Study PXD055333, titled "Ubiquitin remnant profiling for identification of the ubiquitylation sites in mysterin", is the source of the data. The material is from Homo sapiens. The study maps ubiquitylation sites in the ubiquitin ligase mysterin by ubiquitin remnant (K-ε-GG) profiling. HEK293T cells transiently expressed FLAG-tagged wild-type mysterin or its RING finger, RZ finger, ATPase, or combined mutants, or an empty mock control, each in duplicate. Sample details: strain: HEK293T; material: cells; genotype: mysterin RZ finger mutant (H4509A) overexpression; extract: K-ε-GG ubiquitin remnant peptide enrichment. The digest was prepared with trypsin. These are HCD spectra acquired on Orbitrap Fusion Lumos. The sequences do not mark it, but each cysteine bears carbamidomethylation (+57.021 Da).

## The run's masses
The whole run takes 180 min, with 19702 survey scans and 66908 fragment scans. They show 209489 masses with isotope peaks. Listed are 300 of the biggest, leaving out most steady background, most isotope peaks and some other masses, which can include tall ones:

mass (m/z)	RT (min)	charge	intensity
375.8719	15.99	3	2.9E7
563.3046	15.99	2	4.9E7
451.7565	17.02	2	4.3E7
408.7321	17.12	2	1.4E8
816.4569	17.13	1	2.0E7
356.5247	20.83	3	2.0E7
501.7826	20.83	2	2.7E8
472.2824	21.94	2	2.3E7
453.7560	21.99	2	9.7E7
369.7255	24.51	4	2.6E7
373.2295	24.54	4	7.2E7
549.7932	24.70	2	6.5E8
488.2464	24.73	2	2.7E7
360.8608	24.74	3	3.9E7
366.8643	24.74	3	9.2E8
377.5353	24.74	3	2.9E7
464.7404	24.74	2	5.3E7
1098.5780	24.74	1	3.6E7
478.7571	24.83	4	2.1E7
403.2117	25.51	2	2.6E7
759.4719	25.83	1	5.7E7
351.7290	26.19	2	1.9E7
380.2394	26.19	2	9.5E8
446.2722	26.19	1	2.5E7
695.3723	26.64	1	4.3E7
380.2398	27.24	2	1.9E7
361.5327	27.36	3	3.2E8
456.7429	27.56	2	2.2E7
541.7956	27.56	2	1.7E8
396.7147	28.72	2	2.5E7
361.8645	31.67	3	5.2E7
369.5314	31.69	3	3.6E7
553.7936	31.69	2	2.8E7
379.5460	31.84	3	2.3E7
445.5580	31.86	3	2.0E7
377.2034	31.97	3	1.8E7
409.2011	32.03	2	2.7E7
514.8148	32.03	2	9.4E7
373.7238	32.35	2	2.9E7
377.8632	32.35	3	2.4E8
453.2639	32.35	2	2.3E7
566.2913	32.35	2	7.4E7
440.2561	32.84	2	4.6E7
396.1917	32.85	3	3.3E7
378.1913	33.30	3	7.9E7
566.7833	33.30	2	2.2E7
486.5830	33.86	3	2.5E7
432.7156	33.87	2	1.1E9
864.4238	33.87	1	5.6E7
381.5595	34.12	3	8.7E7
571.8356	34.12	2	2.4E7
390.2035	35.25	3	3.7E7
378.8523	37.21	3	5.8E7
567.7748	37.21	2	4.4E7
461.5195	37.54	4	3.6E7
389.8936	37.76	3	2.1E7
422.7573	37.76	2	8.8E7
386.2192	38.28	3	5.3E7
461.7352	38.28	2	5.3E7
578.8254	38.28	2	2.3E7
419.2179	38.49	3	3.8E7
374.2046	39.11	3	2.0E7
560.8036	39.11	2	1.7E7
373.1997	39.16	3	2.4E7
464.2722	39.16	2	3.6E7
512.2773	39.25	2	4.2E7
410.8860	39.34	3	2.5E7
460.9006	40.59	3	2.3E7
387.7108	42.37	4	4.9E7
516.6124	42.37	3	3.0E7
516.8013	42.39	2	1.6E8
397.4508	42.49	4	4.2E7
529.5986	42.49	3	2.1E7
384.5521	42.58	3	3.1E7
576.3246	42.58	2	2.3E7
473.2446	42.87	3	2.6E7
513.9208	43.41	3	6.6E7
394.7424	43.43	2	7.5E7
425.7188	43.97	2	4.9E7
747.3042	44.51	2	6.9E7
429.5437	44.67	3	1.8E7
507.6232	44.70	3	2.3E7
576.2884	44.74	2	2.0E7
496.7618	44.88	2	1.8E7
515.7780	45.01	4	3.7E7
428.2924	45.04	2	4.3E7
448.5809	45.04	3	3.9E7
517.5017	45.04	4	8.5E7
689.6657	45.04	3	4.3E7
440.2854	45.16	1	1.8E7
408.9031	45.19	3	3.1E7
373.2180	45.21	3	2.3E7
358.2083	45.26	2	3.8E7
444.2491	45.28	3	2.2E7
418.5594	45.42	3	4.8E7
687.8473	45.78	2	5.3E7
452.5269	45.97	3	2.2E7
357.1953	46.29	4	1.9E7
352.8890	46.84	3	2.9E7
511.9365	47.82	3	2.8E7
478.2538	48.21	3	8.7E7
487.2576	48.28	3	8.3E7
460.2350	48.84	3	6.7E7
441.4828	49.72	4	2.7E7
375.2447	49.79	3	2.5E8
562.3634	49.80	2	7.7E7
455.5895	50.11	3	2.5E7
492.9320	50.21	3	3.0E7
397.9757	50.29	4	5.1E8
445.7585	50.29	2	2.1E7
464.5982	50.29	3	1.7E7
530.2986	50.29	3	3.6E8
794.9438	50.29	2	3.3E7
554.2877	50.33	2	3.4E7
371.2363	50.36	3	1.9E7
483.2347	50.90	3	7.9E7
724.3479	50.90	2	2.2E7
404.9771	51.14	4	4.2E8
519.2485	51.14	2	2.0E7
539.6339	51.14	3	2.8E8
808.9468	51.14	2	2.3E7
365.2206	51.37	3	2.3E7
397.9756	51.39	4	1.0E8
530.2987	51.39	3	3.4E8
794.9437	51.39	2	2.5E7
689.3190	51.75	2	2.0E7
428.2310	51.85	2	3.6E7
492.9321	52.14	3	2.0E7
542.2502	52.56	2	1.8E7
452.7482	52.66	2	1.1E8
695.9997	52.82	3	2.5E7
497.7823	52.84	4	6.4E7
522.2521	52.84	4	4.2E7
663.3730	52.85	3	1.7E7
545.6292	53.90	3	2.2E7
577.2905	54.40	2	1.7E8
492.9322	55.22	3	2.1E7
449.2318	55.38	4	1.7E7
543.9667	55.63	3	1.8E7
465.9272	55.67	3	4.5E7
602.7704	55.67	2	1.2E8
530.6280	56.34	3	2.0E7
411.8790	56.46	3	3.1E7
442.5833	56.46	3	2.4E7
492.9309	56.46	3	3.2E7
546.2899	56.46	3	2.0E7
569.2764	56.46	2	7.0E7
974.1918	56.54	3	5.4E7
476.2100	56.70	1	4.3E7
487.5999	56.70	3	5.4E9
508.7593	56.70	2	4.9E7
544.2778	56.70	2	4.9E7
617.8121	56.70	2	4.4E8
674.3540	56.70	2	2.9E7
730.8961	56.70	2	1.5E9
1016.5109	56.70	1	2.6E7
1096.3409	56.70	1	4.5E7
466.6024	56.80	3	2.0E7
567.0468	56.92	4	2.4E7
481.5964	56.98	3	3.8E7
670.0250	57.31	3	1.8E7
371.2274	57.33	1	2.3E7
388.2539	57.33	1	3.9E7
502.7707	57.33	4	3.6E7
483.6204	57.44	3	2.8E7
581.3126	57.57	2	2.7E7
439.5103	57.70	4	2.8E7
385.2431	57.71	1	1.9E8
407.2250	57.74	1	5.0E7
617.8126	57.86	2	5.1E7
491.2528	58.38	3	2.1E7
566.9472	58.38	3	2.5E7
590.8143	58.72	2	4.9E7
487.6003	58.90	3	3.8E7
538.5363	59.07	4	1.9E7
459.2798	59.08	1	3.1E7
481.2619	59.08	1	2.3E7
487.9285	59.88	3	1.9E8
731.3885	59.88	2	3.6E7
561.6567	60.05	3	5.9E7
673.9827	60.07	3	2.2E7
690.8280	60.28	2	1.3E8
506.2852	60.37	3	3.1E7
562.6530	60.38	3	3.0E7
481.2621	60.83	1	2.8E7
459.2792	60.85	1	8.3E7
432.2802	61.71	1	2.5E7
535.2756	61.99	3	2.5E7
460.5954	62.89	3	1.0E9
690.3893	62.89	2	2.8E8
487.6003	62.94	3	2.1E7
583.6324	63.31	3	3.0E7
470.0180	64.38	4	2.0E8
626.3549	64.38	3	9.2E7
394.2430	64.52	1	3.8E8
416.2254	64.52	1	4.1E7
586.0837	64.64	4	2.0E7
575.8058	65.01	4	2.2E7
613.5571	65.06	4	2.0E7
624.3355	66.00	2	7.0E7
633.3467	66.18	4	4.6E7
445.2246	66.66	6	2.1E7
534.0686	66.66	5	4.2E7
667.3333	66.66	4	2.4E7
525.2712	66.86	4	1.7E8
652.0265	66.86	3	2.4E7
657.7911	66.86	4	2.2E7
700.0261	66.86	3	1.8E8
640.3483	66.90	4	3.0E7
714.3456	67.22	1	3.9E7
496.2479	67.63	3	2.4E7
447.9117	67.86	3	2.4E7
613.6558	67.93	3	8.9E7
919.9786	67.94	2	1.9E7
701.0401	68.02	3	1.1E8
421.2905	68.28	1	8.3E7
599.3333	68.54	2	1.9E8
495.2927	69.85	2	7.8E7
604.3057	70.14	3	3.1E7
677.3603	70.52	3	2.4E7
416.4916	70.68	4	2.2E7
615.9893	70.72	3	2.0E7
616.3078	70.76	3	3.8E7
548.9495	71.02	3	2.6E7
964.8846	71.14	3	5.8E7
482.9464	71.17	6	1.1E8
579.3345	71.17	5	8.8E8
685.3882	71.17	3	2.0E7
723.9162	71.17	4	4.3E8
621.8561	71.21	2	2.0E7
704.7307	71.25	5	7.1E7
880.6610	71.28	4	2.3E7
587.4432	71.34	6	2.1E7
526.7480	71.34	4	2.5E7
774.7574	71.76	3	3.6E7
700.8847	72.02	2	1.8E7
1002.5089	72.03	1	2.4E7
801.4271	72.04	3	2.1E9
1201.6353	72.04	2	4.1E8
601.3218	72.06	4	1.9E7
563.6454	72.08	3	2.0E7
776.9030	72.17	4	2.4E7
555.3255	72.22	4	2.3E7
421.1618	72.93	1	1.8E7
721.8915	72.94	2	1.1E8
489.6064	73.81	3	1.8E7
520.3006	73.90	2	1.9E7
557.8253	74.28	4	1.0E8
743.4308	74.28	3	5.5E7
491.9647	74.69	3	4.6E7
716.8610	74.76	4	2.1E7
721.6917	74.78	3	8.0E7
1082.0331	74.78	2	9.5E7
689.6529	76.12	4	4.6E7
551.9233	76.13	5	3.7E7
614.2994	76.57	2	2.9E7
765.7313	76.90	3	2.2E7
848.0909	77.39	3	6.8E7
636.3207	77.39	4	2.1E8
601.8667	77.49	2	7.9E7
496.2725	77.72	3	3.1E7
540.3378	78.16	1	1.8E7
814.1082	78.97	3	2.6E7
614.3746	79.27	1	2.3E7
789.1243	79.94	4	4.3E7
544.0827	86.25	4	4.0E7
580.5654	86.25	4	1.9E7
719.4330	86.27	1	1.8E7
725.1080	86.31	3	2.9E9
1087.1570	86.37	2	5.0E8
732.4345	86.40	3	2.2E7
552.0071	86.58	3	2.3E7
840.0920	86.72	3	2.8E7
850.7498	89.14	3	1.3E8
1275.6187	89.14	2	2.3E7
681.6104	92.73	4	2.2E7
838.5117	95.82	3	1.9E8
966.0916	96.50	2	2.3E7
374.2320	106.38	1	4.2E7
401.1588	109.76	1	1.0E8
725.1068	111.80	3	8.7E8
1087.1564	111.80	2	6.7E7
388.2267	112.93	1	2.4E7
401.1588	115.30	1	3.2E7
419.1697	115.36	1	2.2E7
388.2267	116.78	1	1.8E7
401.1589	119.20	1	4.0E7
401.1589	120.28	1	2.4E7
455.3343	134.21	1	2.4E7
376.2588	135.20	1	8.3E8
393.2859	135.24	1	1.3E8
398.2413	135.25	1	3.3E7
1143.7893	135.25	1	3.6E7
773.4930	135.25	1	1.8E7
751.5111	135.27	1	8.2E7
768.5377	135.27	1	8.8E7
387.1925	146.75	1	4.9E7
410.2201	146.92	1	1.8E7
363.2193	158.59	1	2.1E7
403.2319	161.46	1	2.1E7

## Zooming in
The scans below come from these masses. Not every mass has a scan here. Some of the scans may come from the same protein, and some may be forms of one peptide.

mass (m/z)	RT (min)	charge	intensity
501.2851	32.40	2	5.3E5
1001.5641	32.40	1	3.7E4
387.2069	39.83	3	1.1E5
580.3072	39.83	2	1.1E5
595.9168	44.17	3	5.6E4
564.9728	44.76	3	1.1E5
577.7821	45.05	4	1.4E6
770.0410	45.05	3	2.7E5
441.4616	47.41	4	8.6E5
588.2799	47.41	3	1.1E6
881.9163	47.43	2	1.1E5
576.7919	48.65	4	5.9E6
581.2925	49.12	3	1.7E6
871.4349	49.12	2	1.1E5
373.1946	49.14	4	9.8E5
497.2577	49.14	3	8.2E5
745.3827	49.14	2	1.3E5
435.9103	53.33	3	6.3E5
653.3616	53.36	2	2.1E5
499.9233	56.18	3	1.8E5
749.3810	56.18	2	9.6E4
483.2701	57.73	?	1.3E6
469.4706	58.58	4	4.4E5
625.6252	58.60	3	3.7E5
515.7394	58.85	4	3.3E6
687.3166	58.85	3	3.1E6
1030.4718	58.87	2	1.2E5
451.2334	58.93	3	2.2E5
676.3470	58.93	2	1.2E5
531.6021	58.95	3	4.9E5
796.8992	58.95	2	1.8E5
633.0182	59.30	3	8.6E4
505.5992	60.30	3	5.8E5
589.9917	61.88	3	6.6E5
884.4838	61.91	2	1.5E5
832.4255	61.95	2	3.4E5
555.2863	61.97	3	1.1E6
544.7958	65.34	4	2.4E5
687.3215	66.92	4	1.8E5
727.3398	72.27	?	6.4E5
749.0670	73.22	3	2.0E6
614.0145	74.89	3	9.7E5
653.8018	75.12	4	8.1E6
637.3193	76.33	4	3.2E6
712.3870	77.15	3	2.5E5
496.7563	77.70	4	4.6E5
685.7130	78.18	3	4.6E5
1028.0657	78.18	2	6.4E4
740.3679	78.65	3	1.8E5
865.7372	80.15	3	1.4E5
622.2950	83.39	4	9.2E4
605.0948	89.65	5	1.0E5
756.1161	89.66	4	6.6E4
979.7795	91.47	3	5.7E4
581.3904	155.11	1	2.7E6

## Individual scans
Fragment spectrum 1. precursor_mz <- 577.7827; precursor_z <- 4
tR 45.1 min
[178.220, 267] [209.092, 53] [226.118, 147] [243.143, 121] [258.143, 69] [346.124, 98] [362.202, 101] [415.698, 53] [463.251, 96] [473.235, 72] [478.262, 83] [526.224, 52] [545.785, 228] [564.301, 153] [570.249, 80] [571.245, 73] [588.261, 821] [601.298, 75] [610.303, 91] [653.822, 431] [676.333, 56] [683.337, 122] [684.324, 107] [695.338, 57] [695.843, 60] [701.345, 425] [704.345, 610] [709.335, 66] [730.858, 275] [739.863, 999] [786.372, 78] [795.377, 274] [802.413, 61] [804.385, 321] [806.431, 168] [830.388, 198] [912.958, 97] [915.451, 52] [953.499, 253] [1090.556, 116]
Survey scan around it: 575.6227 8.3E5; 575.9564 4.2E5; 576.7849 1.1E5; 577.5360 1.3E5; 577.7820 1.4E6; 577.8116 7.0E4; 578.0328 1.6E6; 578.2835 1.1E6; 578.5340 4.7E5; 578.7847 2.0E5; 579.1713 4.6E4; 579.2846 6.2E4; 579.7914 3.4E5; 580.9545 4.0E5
Likeliest peptide: NKTEDLEATSEHFK(gg)TTSQK
ID confidence: confident
Protein: Vesicle-associated membrane protein 8 (VAMP8, Q9BV40)
Fragment matches: {"y3": 362.202, "y4": 463.251, "y5": 564.301, "y6": 806.431, "y7": 953.499, "y8": 1090.556, "y8 2+": 545.785, "y9 2+": 610.303, "y10 2+": 653.822, "y11 2+": 704.345, "y12 2+": 739.863, "y13 2+": 804.385, "b2": 243.143, "b4": 473.235, "b5": 588.261, "b6": 701.345, "b7": 830.388, "b7 2+": 415.698, "y2-NH3": 258.143, "y9-H2O 2+": 601.298, "y11-H2O 2+": 695.338, "y12-H2O 2+": 730.858, "y13-H2O 2+": 795.377, "b2-NH3": 226.118, "b5-H2O": 570.249, "b6-H2O": 683.337, "b6-NH3": 684.324, "internal TED": 346.124, "y11-H2O 2+ iso1": 695.843}

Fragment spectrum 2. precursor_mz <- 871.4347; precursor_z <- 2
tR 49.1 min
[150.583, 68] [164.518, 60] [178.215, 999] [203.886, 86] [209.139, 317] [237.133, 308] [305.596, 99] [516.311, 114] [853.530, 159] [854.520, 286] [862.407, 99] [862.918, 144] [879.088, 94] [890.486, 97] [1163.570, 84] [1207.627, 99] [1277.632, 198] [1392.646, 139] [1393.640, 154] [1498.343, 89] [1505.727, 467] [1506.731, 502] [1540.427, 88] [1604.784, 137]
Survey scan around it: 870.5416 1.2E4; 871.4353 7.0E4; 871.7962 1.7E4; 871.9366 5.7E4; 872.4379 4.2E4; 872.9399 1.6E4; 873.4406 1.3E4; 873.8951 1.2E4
Likeliest peptide: HVLDNSGEWSVTK(gg)R
ID confidence: fairly confident
Protein: Dephospho-CoA kinase domain-containing protein (DCAKD, Q8WVC6)
Fragment matches: {"y6": 890.486, "y9": 1163.570, "y10": 1277.632, "y11": 1392.646, "y12": 1505.727, "y13": 1604.784, "b2": 237.133, "a2": 209.139, "prec-NH3 2+": 862.918, "y11 iso1": 1393.640, "y12 iso1": 1506.731}

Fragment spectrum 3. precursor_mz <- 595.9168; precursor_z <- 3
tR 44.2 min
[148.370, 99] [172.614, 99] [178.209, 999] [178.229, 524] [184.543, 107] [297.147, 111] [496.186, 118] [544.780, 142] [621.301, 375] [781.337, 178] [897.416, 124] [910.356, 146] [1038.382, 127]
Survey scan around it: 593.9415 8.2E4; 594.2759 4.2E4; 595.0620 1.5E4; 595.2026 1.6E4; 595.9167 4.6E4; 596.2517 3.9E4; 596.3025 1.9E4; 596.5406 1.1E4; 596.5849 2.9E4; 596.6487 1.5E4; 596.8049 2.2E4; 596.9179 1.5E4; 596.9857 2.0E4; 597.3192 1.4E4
Likeliest peptide: VK(gg)MDCQECPEGYR
ID confidence: fairly confident
Protein: Filamin-A (FLNA, P21333)
Fragment matches: {"y5": 621.301, "y6": 781.337, "y7": 910.356}

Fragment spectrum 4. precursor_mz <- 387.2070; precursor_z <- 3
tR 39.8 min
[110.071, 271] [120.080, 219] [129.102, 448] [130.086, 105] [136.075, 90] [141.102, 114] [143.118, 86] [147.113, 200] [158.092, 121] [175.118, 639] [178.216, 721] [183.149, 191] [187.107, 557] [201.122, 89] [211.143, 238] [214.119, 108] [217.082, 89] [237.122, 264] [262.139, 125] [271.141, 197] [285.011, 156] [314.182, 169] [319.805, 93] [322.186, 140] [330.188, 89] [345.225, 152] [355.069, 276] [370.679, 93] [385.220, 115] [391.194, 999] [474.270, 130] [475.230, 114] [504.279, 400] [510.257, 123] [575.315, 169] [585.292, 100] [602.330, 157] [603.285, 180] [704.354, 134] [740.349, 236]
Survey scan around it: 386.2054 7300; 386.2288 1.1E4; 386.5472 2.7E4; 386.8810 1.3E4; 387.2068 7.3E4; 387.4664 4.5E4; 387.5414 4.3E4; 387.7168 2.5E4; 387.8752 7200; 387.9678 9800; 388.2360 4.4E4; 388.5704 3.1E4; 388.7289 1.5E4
Likeliest peptide: GGVK(gg)EALSER
ID confidence: confident
Protein: Serine/threonine-protein kinase RIO3 (RIOK3, O14730)
Fragment matches: {"y1": 175.118, "y3": 391.194, "y4": 504.279, "y5": 575.315, "y6": 704.354, "b3": 214.119, "b5": 585.292, "b7 2+": 385.220, "y1-NH3": 158.092}

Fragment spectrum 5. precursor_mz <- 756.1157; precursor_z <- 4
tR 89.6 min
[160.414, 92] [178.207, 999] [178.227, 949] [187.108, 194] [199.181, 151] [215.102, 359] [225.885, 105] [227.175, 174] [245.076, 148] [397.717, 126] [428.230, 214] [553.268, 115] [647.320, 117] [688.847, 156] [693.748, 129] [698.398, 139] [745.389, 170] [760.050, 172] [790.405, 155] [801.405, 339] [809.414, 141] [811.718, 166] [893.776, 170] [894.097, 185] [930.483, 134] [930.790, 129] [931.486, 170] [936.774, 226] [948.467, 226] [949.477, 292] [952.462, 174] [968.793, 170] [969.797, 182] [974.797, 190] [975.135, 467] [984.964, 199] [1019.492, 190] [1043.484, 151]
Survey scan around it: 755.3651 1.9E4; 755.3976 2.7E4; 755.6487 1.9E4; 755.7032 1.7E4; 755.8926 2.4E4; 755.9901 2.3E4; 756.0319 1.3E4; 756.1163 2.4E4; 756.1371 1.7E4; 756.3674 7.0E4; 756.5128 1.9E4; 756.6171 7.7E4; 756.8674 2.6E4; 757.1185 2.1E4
Likeliest peptide: VDEFVTHNLSFDEINK(gg)AFELMHSGK
ID confidence: fairly confident
Protein: Alcohol dehydrogenase class-3 (ADH5, P11766)
Fragment matches: {"y4": 428.230, "y7": 801.405, "y8": 948.467, "y9": 1019.492, "y13 2+": 809.414, "y24 3+": 974.797, "b2": 215.102, "a2": 187.108, "y24 3+ iso1": 975.135}

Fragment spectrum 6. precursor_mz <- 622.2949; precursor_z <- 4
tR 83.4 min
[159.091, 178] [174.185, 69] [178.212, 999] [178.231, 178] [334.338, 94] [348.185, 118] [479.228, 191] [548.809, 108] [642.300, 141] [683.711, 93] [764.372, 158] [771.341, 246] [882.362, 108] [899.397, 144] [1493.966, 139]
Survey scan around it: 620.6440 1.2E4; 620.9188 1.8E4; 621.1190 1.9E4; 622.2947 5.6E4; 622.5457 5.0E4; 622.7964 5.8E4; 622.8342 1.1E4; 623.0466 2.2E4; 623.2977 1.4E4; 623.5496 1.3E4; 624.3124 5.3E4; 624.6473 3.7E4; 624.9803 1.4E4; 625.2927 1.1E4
Likeliest peptide: AQHQLGEFK(gg)TWFQEYMNSK
ID confidence: fairly confident
Protein: Nuclear pore complex protein Nup93 (NUP93, Q8N1F7)
Fragment matches: {"y3": 348.185, "y4": 479.228, "y5": 642.300, "y6": 771.341, "y7": 899.397, "b7": 764.372, "y7-NH3": 882.362, "imm(W)": 159.091}

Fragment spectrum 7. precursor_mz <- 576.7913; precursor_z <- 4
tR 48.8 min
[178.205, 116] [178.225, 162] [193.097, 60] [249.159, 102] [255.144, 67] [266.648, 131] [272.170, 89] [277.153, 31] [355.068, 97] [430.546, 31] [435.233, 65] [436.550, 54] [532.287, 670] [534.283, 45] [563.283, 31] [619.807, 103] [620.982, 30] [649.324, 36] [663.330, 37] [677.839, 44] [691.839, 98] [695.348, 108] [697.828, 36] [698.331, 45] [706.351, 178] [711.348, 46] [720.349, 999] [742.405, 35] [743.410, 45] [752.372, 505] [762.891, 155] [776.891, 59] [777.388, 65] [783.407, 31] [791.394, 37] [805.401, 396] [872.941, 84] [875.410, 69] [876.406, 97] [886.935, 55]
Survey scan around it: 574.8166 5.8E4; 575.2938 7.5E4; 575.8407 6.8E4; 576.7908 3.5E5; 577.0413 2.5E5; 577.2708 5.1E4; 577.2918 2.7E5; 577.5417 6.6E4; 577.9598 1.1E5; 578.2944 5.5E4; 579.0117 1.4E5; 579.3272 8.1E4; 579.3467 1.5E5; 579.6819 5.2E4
Likeliest peptide: no reliable match

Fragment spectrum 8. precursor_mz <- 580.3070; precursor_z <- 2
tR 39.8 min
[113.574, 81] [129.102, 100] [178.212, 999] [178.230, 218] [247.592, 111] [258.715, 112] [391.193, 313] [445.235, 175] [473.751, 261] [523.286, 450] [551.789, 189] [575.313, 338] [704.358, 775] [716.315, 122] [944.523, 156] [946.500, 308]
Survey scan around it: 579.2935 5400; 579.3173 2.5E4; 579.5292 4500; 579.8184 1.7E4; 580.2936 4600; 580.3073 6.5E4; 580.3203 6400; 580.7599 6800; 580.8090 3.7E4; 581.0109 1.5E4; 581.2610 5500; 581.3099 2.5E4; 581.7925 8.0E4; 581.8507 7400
The same neutral mass as scan 4, in a different charge state and at about the same time. The peaks in common include that scan's y3, y5 and y6.
Likeliest peptide: GGVK(gg)EALSER
ID confidence: confident
Protein: Serine/threonine-protein kinase RIO3 (RIOK3, O14730)
Fragment matches: {"y3": 391.193, "y5": 575.313, "y6": 704.358, "y7": 946.500, "y7 2+": 473.751, "y8 2+": 523.286}

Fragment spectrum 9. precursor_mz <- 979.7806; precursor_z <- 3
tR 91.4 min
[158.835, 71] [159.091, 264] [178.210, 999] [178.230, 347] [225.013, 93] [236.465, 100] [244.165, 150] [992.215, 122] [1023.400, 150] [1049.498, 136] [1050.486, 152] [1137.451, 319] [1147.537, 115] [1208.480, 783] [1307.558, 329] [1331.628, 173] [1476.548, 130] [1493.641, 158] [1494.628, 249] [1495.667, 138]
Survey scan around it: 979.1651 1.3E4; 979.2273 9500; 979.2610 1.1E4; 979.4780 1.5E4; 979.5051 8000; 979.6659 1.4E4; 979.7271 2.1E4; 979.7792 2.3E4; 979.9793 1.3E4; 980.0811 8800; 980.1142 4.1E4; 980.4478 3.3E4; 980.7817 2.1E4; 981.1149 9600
Likeliest peptide: IK(gg)CWN(deam)GVATWLWVANDENCGICR
ID confidence: fairly confident
Protein: Anaphase-promoting complex subunit 11 (ANAPC11, Q9NYG5)
Fragment matches: {"y8": 1023.400, "y9": 1137.451, "y10": 1208.480, "y11": 1307.558, "y12": 1493.641, "b10": 1331.628, "imm(W)": 159.091}

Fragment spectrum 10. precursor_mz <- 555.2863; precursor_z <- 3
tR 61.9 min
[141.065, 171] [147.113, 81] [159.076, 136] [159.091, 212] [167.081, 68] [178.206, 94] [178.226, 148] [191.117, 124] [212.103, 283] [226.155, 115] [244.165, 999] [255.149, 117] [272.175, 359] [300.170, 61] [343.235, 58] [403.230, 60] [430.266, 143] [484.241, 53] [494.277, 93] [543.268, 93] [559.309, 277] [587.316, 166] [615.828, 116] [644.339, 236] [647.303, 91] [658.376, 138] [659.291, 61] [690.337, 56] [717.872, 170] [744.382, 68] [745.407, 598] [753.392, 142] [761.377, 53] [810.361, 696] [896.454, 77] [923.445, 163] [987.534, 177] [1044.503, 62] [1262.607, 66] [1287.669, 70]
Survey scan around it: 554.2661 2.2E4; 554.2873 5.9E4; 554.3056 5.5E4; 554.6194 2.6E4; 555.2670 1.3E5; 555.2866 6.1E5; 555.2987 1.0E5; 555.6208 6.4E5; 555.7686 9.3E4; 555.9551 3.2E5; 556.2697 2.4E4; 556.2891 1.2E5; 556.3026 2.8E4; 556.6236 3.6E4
Likeliest peptide: GTAFGGWK(gg)SVESVPK
ID confidence: confident
Protein: Alcohol dehydrogenase class-3 (ADH5, P11766)
Fragment matches: {"y1": 147.113, "y2": 244.165, "y3": 343.235, "y4": 430.266, "y5": 559.309, "y6": 658.376, "y7": 745.407, "y8 2+": 494.277, "y9 2+": 587.316, "y10 2+": 615.828, "y11": 1287.669, "y11 2+": 644.339, "y12 2+": 717.872, "y13 2+": 753.392, "b2": 159.076, "y2-H2O": 226.155, "y13-H2O 2+": 744.382, "b2-H2O": 141.065, "b3-H2O": 212.103, "b7-H2O": 659.291, "internal GGWK(gg)": 543.268, "imm(W)": 159.091}

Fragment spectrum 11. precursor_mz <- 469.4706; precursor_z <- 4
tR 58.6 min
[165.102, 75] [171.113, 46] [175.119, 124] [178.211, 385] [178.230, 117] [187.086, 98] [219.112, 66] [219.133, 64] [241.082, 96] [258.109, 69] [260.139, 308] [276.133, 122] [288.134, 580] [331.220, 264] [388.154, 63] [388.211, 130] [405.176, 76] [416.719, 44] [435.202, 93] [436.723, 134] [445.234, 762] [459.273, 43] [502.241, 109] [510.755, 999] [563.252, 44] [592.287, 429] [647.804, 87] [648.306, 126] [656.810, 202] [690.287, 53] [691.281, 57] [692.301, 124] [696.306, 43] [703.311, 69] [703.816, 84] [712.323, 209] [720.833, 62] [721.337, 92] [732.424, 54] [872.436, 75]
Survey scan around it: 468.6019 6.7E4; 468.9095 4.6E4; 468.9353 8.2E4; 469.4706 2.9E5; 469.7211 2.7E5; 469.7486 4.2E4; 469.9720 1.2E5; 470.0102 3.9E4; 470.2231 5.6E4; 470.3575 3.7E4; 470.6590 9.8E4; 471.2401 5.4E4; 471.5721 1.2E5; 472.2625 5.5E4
Likeliest peptide: TWFQEYMNSK(gg)DRR
ID confidence: confident
Protein: Nuclear pore complex protein Nup93 (NUP93, Q8N1F7)
Fragment matches: {"y1": 175.119, "y2": 331.220, "y5 2+": 388.211, "y6 2+": 445.234, "y7 2+": 510.755, "y8 2+": 592.287, "y9 2+": 656.810, "y10 2+": 720.833, "b2": 288.134, "b3": 435.202, "b4": 563.252, "b5": 692.301, "y6-NH3": 872.436, "y6-NH3 2+": 436.723, "y7-NH3 2+": 502.241, "y9-H2O 2+": 647.804, "y10-NH3 2+": 712.323, "a2": 260.139, "internal QE": 258.109, "internal FQ": 276.133, "internal FQE": 405.176, "y9-H2O 2+ iso1": 648.306, "y10 2+ iso1": 721.337}

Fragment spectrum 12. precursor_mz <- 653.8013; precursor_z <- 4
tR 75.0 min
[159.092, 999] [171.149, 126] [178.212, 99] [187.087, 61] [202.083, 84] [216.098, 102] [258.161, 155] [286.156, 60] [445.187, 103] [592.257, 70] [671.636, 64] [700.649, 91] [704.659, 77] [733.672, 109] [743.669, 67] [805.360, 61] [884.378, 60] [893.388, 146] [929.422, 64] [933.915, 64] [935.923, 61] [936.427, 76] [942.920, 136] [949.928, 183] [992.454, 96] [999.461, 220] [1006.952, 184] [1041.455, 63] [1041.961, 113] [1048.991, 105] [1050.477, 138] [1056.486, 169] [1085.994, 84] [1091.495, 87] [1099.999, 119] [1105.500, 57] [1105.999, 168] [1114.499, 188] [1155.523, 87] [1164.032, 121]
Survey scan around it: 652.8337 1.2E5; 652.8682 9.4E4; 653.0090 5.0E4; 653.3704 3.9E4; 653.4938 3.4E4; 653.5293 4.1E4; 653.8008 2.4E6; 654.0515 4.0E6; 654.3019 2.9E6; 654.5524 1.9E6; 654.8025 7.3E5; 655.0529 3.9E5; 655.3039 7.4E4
Likeliest peptide: no reliable match

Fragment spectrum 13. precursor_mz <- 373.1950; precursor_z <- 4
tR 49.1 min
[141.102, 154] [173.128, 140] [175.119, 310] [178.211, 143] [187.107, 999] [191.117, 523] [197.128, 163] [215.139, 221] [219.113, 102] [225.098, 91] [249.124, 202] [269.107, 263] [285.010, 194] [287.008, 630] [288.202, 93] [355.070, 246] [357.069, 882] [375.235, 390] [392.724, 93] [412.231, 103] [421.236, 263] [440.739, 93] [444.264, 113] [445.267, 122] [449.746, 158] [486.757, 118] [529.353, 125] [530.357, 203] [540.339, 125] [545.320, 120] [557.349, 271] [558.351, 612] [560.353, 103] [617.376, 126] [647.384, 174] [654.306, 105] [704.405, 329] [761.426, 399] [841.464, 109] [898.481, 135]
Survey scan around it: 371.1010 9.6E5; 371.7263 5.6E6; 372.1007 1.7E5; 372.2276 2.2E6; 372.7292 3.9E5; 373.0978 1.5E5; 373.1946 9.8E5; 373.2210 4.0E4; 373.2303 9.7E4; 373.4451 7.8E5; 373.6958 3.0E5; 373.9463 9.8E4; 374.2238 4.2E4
Likeliest peptide: AFELMHSGK(gg)SIR
ID confidence: confident
Protein: Alcohol dehydrogenase class-3 (ADH5, P11766)
Fragment matches: {"y1": 175.119, "y2": 288.202, "y3": 375.235, "y4": 617.376, "y6": 761.426, "y7": 898.481, "y7 2+": 449.746, "b2": 219.113, "y7-H2O 2+": 440.739, "a2": 191.117}

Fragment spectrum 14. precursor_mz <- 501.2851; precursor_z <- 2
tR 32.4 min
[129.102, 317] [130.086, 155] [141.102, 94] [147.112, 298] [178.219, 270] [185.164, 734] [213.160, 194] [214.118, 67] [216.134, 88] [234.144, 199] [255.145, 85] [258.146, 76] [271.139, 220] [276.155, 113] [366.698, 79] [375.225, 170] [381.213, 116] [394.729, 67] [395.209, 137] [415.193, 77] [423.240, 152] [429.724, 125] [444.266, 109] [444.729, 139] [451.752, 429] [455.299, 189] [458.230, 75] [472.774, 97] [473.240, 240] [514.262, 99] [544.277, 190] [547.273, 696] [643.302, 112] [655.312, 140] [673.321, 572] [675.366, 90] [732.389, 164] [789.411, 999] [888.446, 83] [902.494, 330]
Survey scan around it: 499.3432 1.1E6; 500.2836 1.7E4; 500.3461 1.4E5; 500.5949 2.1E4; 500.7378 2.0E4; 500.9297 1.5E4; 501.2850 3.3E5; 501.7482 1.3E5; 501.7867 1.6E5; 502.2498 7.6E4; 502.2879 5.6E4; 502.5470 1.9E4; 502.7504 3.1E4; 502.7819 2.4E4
Likeliest peptide: VLK(gg)GDVEK
ID confidence: confident
Protein: Actin-related protein 2 (ACTR2, P61160)
Fragment matches: {"y1": 147.112, "y2": 276.155, "y3": 375.225, "y5": 547.273, "y6": 789.411, "y6 2+": 395.209, "y7": 902.494, "y7 2+": 451.752, "b2": 213.160, "b3": 455.299, "y1-H2O": 129.102, "y1-NH3": 130.086, "y2-H2O": 258.146, "a2": 185.164, "internal K(gg)GD": 415.193, "internal K(gg)GDV": 514.262}

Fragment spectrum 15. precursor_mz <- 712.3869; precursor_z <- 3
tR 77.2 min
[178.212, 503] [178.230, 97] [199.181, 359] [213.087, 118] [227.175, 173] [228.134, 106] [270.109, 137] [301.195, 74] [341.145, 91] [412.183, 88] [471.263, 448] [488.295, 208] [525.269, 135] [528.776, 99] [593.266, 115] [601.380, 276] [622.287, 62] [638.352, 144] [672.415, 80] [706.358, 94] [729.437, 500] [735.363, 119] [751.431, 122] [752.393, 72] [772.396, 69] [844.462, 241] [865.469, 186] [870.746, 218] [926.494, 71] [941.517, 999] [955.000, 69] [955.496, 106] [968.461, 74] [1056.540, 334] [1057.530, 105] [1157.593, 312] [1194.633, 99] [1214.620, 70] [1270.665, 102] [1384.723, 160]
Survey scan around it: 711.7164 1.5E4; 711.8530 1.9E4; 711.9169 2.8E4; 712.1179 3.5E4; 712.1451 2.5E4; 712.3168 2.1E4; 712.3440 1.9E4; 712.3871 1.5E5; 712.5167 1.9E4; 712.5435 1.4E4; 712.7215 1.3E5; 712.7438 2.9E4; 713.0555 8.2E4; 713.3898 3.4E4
Likeliest peptide: LLGPDAAINLTDPDGALAK(gg)R
ID confidence: confident
Protein: Dynactin subunit 2 (DCTN2, Q13561)
Fragment matches: {"y3": 488.295, "y4": 601.380, "y4 2+": 301.195, "y5": 672.415, "y6": 729.437, "y7": 844.462, "y8": 941.517, "y8 2+": 471.263, "y9": 1056.540, "y9 2+": 528.776, "y10": 1157.593, "y11": 1270.665, "y12": 1384.723, "y17 2+": 926.494, "y18 2+": 955.000, "b2": 227.175, "b7": 638.352, "b8": 751.431, "b9": 865.469, "b12": 1194.633, "a2": 199.181, "internal PD": 213.087, "internal IN": 228.134, "internal GPD": 270.109, "internal GPDA": 341.145, "internal PDGALA": 525.269, "y18 2+ iso1": 955.496}

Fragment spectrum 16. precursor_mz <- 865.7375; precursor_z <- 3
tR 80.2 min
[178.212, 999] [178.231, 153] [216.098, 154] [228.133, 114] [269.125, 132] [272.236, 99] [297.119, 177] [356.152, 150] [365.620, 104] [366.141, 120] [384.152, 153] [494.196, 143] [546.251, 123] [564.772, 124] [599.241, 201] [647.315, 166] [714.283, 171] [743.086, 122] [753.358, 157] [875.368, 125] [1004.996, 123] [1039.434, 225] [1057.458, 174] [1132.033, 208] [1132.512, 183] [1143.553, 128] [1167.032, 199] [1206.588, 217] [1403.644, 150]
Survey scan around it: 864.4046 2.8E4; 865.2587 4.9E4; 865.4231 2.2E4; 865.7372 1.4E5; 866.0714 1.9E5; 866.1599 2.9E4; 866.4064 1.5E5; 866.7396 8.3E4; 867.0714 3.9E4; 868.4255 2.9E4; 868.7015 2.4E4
Likeliest peptide: (pyro)-QGGASQSDK(gg)TPEELFHPLGADSQV
ID confidence: fairly confident
Protein: Solute carrier family 2, facilitated glucose transporter member 1 (SLC2A1, P11166)
Fragment matches: {"b4": 297.119, "b5": 384.152, "b7": 599.241, "b8": 714.283, "b10": 1057.458, "b21 2+": 1132.033, "y2-H2O": 228.133, "b5-H2O": 366.141, "b6-H2O": 494.196, "b10-H2O": 1039.434, "b22-NH3 2+": 1167.032, "a4": 269.125, "internal GAS": 216.098, "internal SDK(gg)T": 546.251, "internal PEELFH": 753.358}

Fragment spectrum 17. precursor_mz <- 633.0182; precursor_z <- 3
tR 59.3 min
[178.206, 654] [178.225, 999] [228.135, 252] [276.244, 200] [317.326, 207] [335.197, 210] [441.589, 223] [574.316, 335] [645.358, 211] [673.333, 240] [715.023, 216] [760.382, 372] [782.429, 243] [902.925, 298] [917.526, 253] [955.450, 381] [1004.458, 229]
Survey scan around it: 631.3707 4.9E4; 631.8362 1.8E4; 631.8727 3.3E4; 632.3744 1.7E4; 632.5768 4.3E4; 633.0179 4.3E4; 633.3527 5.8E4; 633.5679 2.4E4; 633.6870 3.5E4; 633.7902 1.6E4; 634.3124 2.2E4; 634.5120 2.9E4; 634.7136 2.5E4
Likeliest peptide: AGLSKLPDLK(gg)DAEAVQK
ID confidence: fairly confident
Protein: Mitochondrial import receptor subunit TOM20 homolog (TOMM20, Q15388)
Fragment matches: {"y5": 574.316, "y6": 645.358, "y7": 760.382, "b8": 782.429}

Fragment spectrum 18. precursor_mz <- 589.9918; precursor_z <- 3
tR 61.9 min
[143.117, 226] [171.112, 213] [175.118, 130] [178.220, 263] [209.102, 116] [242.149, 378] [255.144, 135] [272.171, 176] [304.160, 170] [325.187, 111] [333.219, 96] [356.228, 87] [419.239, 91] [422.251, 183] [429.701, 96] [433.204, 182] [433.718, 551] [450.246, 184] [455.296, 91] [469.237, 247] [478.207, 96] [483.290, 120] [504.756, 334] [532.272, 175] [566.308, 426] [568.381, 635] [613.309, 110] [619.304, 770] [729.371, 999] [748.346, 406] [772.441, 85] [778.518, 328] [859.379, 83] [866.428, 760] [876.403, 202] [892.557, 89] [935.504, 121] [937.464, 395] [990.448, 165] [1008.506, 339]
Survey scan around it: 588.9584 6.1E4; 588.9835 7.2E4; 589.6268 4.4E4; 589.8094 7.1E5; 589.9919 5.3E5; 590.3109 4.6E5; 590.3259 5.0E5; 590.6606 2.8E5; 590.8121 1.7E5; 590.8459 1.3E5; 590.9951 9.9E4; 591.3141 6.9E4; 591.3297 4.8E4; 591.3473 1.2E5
Likeliest peptide: LK(gg)LVPLNQESVEER
ID confidence: confident
Protein: Nuclear pore complex protein Nup93 (NUP93, Q8N1F7)
Fragment matches: {"y1": 175.118, "y2": 304.160, "y3": 433.204, "y4": 532.272, "y5": 619.304, "y6": 748.346, "y7": 876.403, "y8": 990.448, "b2": 356.228, "b4": 568.381, "b5 2+": 333.219, "b6": 778.518, "b7": 892.557, "y7-NH3": 859.379, "y7-H2O 2+": 429.701, "internal PLN": 325.187, "internal K(gg)LV": 455.296}
Likely interfering peptide: GLAAHYFFPR (2+, m/z 589.81): b2 171.112, b3 242.149, y2 272.171, y3 419.239, b5 450.246, y4 566.308, b6 613.309, y5 729.371, y6 866.428, y7 937.464, y8 1008.506

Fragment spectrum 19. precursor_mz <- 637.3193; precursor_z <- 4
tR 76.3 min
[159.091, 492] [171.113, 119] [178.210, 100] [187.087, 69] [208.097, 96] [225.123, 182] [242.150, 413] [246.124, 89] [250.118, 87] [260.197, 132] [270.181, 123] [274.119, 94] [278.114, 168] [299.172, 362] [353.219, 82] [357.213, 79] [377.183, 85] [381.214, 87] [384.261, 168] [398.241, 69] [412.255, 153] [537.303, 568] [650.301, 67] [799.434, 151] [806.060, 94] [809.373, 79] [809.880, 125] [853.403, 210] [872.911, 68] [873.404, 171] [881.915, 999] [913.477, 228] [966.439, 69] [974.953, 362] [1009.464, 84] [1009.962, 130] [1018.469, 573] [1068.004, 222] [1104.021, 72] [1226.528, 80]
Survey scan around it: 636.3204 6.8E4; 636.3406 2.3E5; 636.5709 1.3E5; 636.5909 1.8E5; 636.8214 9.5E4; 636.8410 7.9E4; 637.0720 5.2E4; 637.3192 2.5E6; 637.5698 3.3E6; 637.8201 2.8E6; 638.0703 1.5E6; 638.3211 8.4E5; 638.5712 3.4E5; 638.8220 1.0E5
Likeliest peptide: unidentified

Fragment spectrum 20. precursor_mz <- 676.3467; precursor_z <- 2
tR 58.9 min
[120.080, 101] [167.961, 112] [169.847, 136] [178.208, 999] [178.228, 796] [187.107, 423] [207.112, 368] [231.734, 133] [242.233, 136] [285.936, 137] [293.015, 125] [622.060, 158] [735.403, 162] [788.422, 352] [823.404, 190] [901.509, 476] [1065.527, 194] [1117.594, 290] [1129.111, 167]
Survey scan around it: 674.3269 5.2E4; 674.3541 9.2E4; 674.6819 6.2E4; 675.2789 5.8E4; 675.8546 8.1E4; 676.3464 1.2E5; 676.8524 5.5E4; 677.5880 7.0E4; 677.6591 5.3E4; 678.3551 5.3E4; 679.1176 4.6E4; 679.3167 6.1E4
Likeliest peptide: SFSELEEK(gg)IR
ID confidence: fairly confident
Protein: Serine/threonine-protein kinase ULK3 (ULK3, Q6PHR2)
Fragment matches: {"y5": 788.422, "y6": 901.509, "y8": 1117.594, "a2": 207.112, "imm(F)": 120.080}

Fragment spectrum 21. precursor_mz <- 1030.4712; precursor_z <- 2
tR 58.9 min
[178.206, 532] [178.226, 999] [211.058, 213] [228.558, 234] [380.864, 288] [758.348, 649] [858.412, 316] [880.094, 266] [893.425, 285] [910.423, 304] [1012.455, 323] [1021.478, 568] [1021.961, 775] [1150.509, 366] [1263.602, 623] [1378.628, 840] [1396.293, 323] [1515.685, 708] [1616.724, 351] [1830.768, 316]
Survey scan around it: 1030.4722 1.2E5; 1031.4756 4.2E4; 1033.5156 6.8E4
Likeliest peptide: GTADVTHDLQEMK(gg)EESR
ID confidence: fairly confident
Protein: Solute carrier family 2, facilitated glucose transporter member 1 (SLC2A1, P11166)
Fragment matches: {"y6": 893.425, "y8": 1150.509, "y9": 1263.602, "y10": 1378.628, "y11": 1515.685, "y11 2+": 758.348, "y12": 1616.724, "y13 2+": 858.412, "b9": 910.423, "prec-H2O 2+": 1021.478, "prec-NH3 2+": 1021.961}

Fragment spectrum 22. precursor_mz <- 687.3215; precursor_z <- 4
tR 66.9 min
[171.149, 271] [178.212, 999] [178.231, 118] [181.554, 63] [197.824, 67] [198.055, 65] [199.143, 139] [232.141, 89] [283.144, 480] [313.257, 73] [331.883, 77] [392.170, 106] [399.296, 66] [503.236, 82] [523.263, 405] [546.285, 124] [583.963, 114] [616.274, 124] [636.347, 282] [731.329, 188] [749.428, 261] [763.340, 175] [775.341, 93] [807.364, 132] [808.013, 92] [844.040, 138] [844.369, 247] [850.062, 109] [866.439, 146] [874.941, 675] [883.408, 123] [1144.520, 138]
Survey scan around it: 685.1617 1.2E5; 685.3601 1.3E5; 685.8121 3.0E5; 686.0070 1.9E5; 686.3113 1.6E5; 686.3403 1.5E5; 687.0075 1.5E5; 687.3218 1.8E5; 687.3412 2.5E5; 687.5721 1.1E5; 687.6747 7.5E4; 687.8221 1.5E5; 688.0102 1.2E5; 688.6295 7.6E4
Likeliest peptide: VVQDLSGEHMGAVWTMK(gg)FSHCGR
ID confidence: fairly confident
Protein: WD repeat-containing protein 44 (WDR44, Q5JSH3)
Fragment matches: {"y2": 232.141, "y3": 392.170, "y5": 616.274, "y6": 763.340, "y7 2+": 503.236, "y18 3+": 731.329, "y20 3+": 807.364, "y21 3+": 850.062, "b2": 199.143, "y19-NH3 2+": 1144.520, "a2": 171.149}

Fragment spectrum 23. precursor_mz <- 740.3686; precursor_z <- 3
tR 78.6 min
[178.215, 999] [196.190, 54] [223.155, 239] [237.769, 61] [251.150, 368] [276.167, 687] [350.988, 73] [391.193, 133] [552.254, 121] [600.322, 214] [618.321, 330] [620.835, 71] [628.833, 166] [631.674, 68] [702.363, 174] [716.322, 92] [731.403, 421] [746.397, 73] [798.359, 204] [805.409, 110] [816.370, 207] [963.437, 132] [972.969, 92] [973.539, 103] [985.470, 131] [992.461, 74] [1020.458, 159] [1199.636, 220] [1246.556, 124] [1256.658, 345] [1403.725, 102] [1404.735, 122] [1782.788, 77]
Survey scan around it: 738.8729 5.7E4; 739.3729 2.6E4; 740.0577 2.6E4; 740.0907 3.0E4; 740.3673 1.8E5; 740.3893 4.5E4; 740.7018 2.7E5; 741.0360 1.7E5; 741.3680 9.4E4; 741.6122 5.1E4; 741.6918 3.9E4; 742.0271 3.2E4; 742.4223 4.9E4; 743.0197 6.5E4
Likeliest peptide: HLWDYTFGPEK(gg)LNIDTR
ID confidence: confident
Protein: Actin-related protein 2 (ACTR2, P61160)
Fragment matches: {"y2": 276.167, "y3": 391.193, "y5": 618.321, "y6": 731.403, "y7": 973.539, "y9": 1199.636, "y9 2+": 600.322, "y10": 1256.658, "y10 2+": 628.833, "y11": 1403.725, "y11 2+": 702.363, "b2": 251.150, "b4": 552.254, "b6": 816.370, "b7": 963.437, "b8": 1020.458, "b10": 1246.556, "b6-H2O": 798.359, "a2": 223.155, "a8": 992.461, "y11 iso1": 1404.735}

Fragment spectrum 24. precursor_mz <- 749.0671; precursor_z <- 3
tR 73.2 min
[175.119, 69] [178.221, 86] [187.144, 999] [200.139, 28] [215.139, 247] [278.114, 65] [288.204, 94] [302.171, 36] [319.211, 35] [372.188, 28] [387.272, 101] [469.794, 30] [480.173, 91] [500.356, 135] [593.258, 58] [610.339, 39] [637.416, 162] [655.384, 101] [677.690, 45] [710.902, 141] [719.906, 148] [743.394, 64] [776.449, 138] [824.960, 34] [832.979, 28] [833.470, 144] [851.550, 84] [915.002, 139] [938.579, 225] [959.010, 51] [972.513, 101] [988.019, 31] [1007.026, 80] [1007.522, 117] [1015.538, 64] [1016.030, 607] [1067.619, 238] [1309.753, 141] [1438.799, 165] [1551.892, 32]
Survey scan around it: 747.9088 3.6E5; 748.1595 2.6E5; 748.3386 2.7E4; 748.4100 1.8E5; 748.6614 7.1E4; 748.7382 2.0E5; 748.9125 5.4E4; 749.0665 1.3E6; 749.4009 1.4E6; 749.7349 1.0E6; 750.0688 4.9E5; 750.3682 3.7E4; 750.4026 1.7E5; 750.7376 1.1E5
Likeliest peptide: no peptide assigned

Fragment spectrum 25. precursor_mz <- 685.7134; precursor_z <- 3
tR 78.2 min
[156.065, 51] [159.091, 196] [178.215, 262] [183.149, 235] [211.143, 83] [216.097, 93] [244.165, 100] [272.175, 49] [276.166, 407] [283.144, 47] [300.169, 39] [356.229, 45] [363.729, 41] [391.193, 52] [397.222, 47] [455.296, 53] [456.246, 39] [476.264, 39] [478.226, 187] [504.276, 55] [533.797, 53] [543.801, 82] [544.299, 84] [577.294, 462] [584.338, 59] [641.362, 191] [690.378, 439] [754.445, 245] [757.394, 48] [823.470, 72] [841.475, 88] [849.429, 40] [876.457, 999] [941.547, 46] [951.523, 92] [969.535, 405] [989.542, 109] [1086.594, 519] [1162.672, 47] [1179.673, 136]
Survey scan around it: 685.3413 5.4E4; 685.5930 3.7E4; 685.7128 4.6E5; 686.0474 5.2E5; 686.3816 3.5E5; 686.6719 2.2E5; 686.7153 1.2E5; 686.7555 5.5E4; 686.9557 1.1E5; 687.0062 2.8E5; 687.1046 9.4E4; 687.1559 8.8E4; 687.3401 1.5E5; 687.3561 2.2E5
Likeliest peptide: K(gg)IVEGISQPIWLVSDTR
ID confidence: confident
Protein: Phosphomevalonate kinase (PMVK, Q15126)
Fragment matches: {"y2": 276.166, "y3": 391.193, "y4": 478.226, "y5": 577.294, "y6": 690.378, "y7": 876.457, "y8": 989.542, "y9": 1086.594, "y9 2+": 543.801, "b2": 356.229, "b3": 455.296, "b4": 584.338, "b5": 641.362, "b6": 754.445, "b7": 841.475, "b8": 969.535, "b9 2+": 533.797, "b10": 1179.673, "b7-H2O": 823.470, "b8-H2O": 951.523, "b8-H2O 2+": 476.264, "a8": 941.547, "internal PI-CO": 183.149, "internal PI": 211.143, "internal SQ": 216.097, "internal IW-CO": 272.175, "internal IW": 300.169, "internal PIW": 397.222, "imm(W)": 159.091, "y9 2+ iso1": 544.299}

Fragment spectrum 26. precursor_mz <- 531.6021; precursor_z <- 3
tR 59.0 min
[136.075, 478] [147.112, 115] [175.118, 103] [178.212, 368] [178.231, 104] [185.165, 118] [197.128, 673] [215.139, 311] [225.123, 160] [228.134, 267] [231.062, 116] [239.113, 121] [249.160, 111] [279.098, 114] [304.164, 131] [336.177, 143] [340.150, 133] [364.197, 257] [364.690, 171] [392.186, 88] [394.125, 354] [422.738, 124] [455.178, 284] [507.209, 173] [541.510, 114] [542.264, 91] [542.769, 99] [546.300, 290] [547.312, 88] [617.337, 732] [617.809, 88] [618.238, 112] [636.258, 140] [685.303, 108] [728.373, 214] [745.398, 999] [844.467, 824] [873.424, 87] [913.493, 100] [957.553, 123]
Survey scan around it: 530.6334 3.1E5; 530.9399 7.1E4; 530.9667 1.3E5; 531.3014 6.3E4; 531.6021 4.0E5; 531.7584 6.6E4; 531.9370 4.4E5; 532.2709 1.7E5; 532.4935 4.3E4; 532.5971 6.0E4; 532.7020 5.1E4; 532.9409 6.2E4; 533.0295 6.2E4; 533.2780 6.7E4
Likeliest peptide: EIDDYIVQAK(gg)ER
ID confidence: confident
Protein: Receptor expression-enhancing protein 3 (REEP3, Q6NUK4)
Fragment matches: {"y1": 175.118, "y2": 304.164, "y3": 546.300, "y4": 617.337, "y5": 745.398, "y6": 844.467, "y6 2+": 422.738, "y7": 957.553, "b5": 636.258, "y5-NH3": 728.373, "y5-H2O 2+": 364.197, "y5-NH3 2+": 364.690, "b2-H2O": 225.123, "b3-H2O": 340.150, "b4-H2O": 455.178, "b5-H2O": 618.238, "a2": 215.139, "internal VQ": 228.134, "internal DD": 231.062, "internal DY": 279.098, "internal DYI": 392.186, "internal DDY": 394.125, "internal IDDY": 507.209, "imm(Y)": 136.075}

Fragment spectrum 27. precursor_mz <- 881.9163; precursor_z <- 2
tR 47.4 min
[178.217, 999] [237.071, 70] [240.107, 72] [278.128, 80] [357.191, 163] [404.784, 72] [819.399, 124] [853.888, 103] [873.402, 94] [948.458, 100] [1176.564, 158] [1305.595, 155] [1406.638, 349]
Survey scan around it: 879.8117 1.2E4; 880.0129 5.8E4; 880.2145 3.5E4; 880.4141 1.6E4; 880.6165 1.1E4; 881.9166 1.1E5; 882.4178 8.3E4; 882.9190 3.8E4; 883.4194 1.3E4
Likeliest peptide: NK(gg)TEDLEATSEHFK
ID confidence: fairly confident
Protein: Vesicle-associated membrane protein 8 (VAMP8, Q9BV40)
Fragment matches: {"y7": 819.399, "y8": 948.458, "y10": 1176.564, "y11": 1305.595, "y12": 1406.638, "b2": 357.191, "prec-NH3 2+": 873.402}

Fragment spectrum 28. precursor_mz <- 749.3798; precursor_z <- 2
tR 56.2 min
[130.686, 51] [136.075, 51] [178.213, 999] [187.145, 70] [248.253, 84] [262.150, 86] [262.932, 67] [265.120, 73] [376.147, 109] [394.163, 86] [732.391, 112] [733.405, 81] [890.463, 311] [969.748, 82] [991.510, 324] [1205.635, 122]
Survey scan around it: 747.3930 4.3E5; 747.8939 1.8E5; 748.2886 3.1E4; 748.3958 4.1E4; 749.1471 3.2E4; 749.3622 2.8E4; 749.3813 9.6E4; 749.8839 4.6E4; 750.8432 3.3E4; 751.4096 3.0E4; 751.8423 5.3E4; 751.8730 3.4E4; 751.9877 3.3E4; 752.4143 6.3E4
Likeliest peptide: EYTLTSALK(gg)DSR
ID confidence: confident
Protein: Nuclear protein AMMECR1 (AMMECR1, Q9Y4X0) (or a close relative)
Fragment matches: {"y2": 262.150, "y5": 732.391, "y7": 890.463, "y8": 991.510, "y10": 1205.635, "b3": 394.163, "b3-H2O": 376.147, "a2": 265.120, "imm(Y)": 136.075}

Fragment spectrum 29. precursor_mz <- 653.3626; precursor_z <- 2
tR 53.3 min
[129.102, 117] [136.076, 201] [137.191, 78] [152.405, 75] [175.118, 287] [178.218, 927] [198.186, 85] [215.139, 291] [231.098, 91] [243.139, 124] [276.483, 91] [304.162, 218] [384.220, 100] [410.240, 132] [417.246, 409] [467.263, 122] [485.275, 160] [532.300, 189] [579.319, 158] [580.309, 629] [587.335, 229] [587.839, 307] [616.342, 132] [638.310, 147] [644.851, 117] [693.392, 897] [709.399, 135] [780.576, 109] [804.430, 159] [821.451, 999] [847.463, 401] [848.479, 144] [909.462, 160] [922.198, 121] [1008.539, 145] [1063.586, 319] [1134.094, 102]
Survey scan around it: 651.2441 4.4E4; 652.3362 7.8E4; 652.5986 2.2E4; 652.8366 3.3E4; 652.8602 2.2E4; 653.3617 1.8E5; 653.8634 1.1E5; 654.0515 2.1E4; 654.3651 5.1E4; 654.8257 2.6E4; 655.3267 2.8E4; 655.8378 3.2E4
Likeliest peptide: ELK(gg)QLYLER
ID confidence: confident
Protein: Actin-related protein 2 (ACTR2, P61160)
Fragment matches: {"y1": 175.118, "y2": 304.162, "y3": 417.246, "y4": 580.309, "y5": 693.392, "y6": 821.451, "y7": 1063.586, "y7 2+": 532.300, "b3": 485.275, "y6-NH3": 804.430, "b3-H2O": 467.263, "a2": 215.139, "prec-NH3 2+": 644.851, "imm(Y)": 136.076}

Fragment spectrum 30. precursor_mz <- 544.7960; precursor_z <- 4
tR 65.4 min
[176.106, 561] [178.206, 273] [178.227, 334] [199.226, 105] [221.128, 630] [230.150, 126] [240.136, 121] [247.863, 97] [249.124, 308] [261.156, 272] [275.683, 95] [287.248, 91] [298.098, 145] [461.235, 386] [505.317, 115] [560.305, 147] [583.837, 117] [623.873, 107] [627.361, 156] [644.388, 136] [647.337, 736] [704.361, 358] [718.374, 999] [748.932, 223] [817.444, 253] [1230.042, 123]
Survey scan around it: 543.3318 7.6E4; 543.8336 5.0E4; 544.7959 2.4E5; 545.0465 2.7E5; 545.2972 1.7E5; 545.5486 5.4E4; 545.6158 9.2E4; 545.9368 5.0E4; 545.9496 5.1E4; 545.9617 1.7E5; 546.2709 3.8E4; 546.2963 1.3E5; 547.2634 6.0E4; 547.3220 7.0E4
Likeliest peptide: FTSDTKPIINK(gg)VASVAENK
ID confidence: leaning
Other contenders: FTSDTK(gg)PIINKVASVAENK (doubtful)
Protein: Nuclear pore complex protein Nup93 (NUP93, Q8N1F7)
Fragment matches under the best match: {"y2": 261.156, "y4": 461.235, "y5": 560.305, "y6": 647.337, "y7": 718.374, "y8": 817.444, "y13 2+": 748.932, "b2": 249.124, "a2": 221.128, "internal TK": 230.150}

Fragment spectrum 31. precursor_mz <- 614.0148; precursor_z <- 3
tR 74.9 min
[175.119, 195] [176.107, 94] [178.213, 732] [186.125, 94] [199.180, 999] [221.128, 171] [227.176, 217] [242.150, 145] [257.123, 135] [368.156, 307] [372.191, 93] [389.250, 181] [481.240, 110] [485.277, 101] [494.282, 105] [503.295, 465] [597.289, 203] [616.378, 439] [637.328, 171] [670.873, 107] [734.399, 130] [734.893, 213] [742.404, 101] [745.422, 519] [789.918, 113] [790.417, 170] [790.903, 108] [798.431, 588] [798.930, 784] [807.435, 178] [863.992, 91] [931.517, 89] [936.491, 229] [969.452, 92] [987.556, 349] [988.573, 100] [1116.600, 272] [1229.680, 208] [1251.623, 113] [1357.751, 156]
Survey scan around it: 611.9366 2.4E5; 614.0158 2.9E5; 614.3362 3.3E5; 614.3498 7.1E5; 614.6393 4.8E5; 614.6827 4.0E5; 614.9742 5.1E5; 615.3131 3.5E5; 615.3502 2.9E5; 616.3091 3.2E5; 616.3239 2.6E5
Likeliest peptide: LIQQQLEK(gg)ELNTLR
ID confidence: confident
Protein: Signal recognition particle receptor subunit beta (SRPRB, Q9Y5M8)
Fragment matches: {"y1": 175.119, "y3": 389.250, "y4": 503.295, "y5": 616.378, "y6": 745.422, "y7": 987.556, "y7 2+": 494.282, "y8": 1116.600, "y9": 1229.680, "y10": 1357.751, "y12 2+": 807.435, "b2": 227.176, "y3-H2O 2+": 186.125, "y11-H2O 2+": 734.399, "y11-NH3 2+": 734.893, "y12-H2O 2+": 798.431, "a2": 199.180, "internal IQ": 242.150, "internal QQ": 257.123, "internal EK(gg)": 372.191, "y12-H2O 2+ iso1": 798.930}

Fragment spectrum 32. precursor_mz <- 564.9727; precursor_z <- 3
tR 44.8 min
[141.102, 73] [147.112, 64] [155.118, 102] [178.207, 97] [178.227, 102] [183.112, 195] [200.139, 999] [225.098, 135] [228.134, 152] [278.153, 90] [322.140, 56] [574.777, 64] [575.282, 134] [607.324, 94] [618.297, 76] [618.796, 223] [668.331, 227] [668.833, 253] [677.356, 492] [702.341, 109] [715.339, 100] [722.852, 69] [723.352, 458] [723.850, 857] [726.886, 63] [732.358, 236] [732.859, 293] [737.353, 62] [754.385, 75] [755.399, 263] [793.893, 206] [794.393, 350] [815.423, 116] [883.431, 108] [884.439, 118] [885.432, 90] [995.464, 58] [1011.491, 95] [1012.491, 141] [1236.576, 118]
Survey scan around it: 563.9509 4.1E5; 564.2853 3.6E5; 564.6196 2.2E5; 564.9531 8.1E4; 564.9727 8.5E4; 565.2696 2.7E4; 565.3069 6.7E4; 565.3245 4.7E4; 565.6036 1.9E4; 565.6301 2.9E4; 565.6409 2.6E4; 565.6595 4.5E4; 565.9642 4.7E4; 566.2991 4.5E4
Likeliest peptide: none found

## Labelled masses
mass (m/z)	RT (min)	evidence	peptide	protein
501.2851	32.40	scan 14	VLK(gg)GDVEK	ACTR2
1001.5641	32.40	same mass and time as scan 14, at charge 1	VLK(gg)GDVEK	ACTR2
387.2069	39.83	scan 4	GGVK(gg)EALSER	RIOK3
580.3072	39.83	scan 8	GGVK(gg)EALSER	RIOK3
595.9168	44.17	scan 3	VK(gg)MDCQECPEGYR	FLNA
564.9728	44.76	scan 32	not assigned	-
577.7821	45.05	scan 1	NKTEDLEATSEHFK(gg)TTSQK	VAMP8
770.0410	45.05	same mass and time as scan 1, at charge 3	NKTEDLEATSEHFK(gg)TTSQK	VAMP8
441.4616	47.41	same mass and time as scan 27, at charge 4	NK(gg)TEDLEATSEHFK	VAMP8
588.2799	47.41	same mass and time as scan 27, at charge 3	NK(gg)TEDLEATSEHFK	VAMP8
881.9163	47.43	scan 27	NK(gg)TEDLEATSEHFK	VAMP8
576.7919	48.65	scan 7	not assigned	-
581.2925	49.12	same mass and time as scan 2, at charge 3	HVLDNSGEWSVTK(gg)R	DCAKD
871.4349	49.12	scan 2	HVLDNSGEWSVTK(gg)R	DCAKD
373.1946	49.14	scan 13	AFELMHSGK(gg)SIR	ADH5
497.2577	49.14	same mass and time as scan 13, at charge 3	AFELMHSGK(gg)SIR	ADH5
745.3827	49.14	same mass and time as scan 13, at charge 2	AFELMHSGK(gg)SIR	ADH5
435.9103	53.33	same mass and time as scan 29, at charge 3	ELK(gg)QLYLER	ACTR2
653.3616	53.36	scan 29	ELK(gg)QLYLER	ACTR2
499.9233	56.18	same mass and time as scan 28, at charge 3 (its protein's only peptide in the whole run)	EYTLTSALK(gg)DSR	AMMECR1 (or a close relative) (rests on one peptide)
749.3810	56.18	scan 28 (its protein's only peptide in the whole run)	EYTLTSALK(gg)DSR	AMMECR1 (or a close relative) (rests on one peptide)
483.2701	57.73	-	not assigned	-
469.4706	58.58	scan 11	TWFQEYMNSK(gg)DRR	NUP93
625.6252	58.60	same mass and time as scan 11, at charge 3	TWFQEYMNSK(gg)DRR	NUP93
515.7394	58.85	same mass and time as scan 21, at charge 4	GTADVTHDLQEMK(gg)EESR	SLC2A1
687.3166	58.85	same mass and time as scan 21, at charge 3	GTADVTHDLQEMK(gg)EESR	SLC2A1
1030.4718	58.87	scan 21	GTADVTHDLQEMK(gg)EESR	SLC2A1
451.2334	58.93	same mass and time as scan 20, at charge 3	SFSELEEK(gg)IR	ULK3
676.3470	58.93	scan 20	SFSELEEK(gg)IR	ULK3
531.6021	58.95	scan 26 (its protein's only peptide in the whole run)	EIDDYIVQAK(gg)ER	REEP3 (rests on one peptide)
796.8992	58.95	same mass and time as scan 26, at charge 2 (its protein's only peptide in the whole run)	EIDDYIVQAK(gg)ER	REEP3 (rests on one peptide)
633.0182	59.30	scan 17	AGLSKLPDLK(gg)DAEAVQK	TOMM20
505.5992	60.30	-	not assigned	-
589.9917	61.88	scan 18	LK(gg)LVPLNQESVEER	NUP93
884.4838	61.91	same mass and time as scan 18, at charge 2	LK(gg)LVPLNQESVEER	NUP93
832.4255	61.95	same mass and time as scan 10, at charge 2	GTAFGGWK(gg)SVESVPK	ADH5
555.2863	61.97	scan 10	GTAFGGWK(gg)SVESVPK	ADH5
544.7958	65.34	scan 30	FTSDTKPIINK(gg)VASVAENK (site uncertain)	NUP93
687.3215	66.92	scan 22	VVQDLSGEHMGAVWTMK(gg)FSHCGR	WDR44
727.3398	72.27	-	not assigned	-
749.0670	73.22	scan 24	not assigned	-
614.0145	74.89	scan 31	LIQQQLEK(gg)ELNTLR	SRPRB
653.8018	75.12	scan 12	not assigned	-
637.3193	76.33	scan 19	not assigned	-
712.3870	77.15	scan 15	LLGPDAAINLTDPDGALAK(gg)R	DCTN2
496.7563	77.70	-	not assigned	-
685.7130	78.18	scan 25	K(gg)IVEGISQPIWLVSDTR	PMVK
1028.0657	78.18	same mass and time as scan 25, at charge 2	K(gg)IVEGISQPIWLVSDTR	PMVK
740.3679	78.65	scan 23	HLWDYTFGPEK(gg)LNIDTR	ACTR2
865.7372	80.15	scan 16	(pyro)-QGGASQSDK(gg)TPEELFHPLGADSQV	SLC2A1
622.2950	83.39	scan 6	AQHQLGEFK(gg)TWFQEYMNSK	NUP93
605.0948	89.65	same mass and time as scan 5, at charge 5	VDEFVTHNLSFDEINK(gg)AFELMHSGK	ADH5
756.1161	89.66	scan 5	VDEFVTHNLSFDEINK(gg)AFELMHSGK	ADH5
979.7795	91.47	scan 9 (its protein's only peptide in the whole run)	IK(gg)CWN(deam)GVATWLWVANDENCGICR	ANAPC11 (rests on one peptide)
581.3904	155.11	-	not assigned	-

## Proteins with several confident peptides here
- Scans 1 and 27: 2 peptides of Vesicle-associated membrane protein 8 (VAMP8, Q9BV40). These scans cover residues 46-64 of its 100 residues.
- Scans 5, 10 and 13: 3 peptides of Alcohol dehydrogenase class-3 (ADH5, P11766). These scans cover residues 316-330 and 342-369 of its 374 residues.
- Scans 6, 11, 18 and 30: 4 peptides of Nuclear pore complex protein Nup93 (NUP93, Q8N1F7). These scans cover residues 341-362, 601-619 and 717-730 of its 819 residues.
- Scans 14, 23 and 29: 3 peptides of Actin-related protein 2 (ACTR2, P61160). These scans cover residues 87-103 and 320-336 of its 394 residues.
- Scans 16 and 21: 2 peptides of Solute carrier family 2, facilitated glucose transporter member 1 (SLC2A1, P11166). These scans cover residues 233-249 and 469-492 of its 492 residues.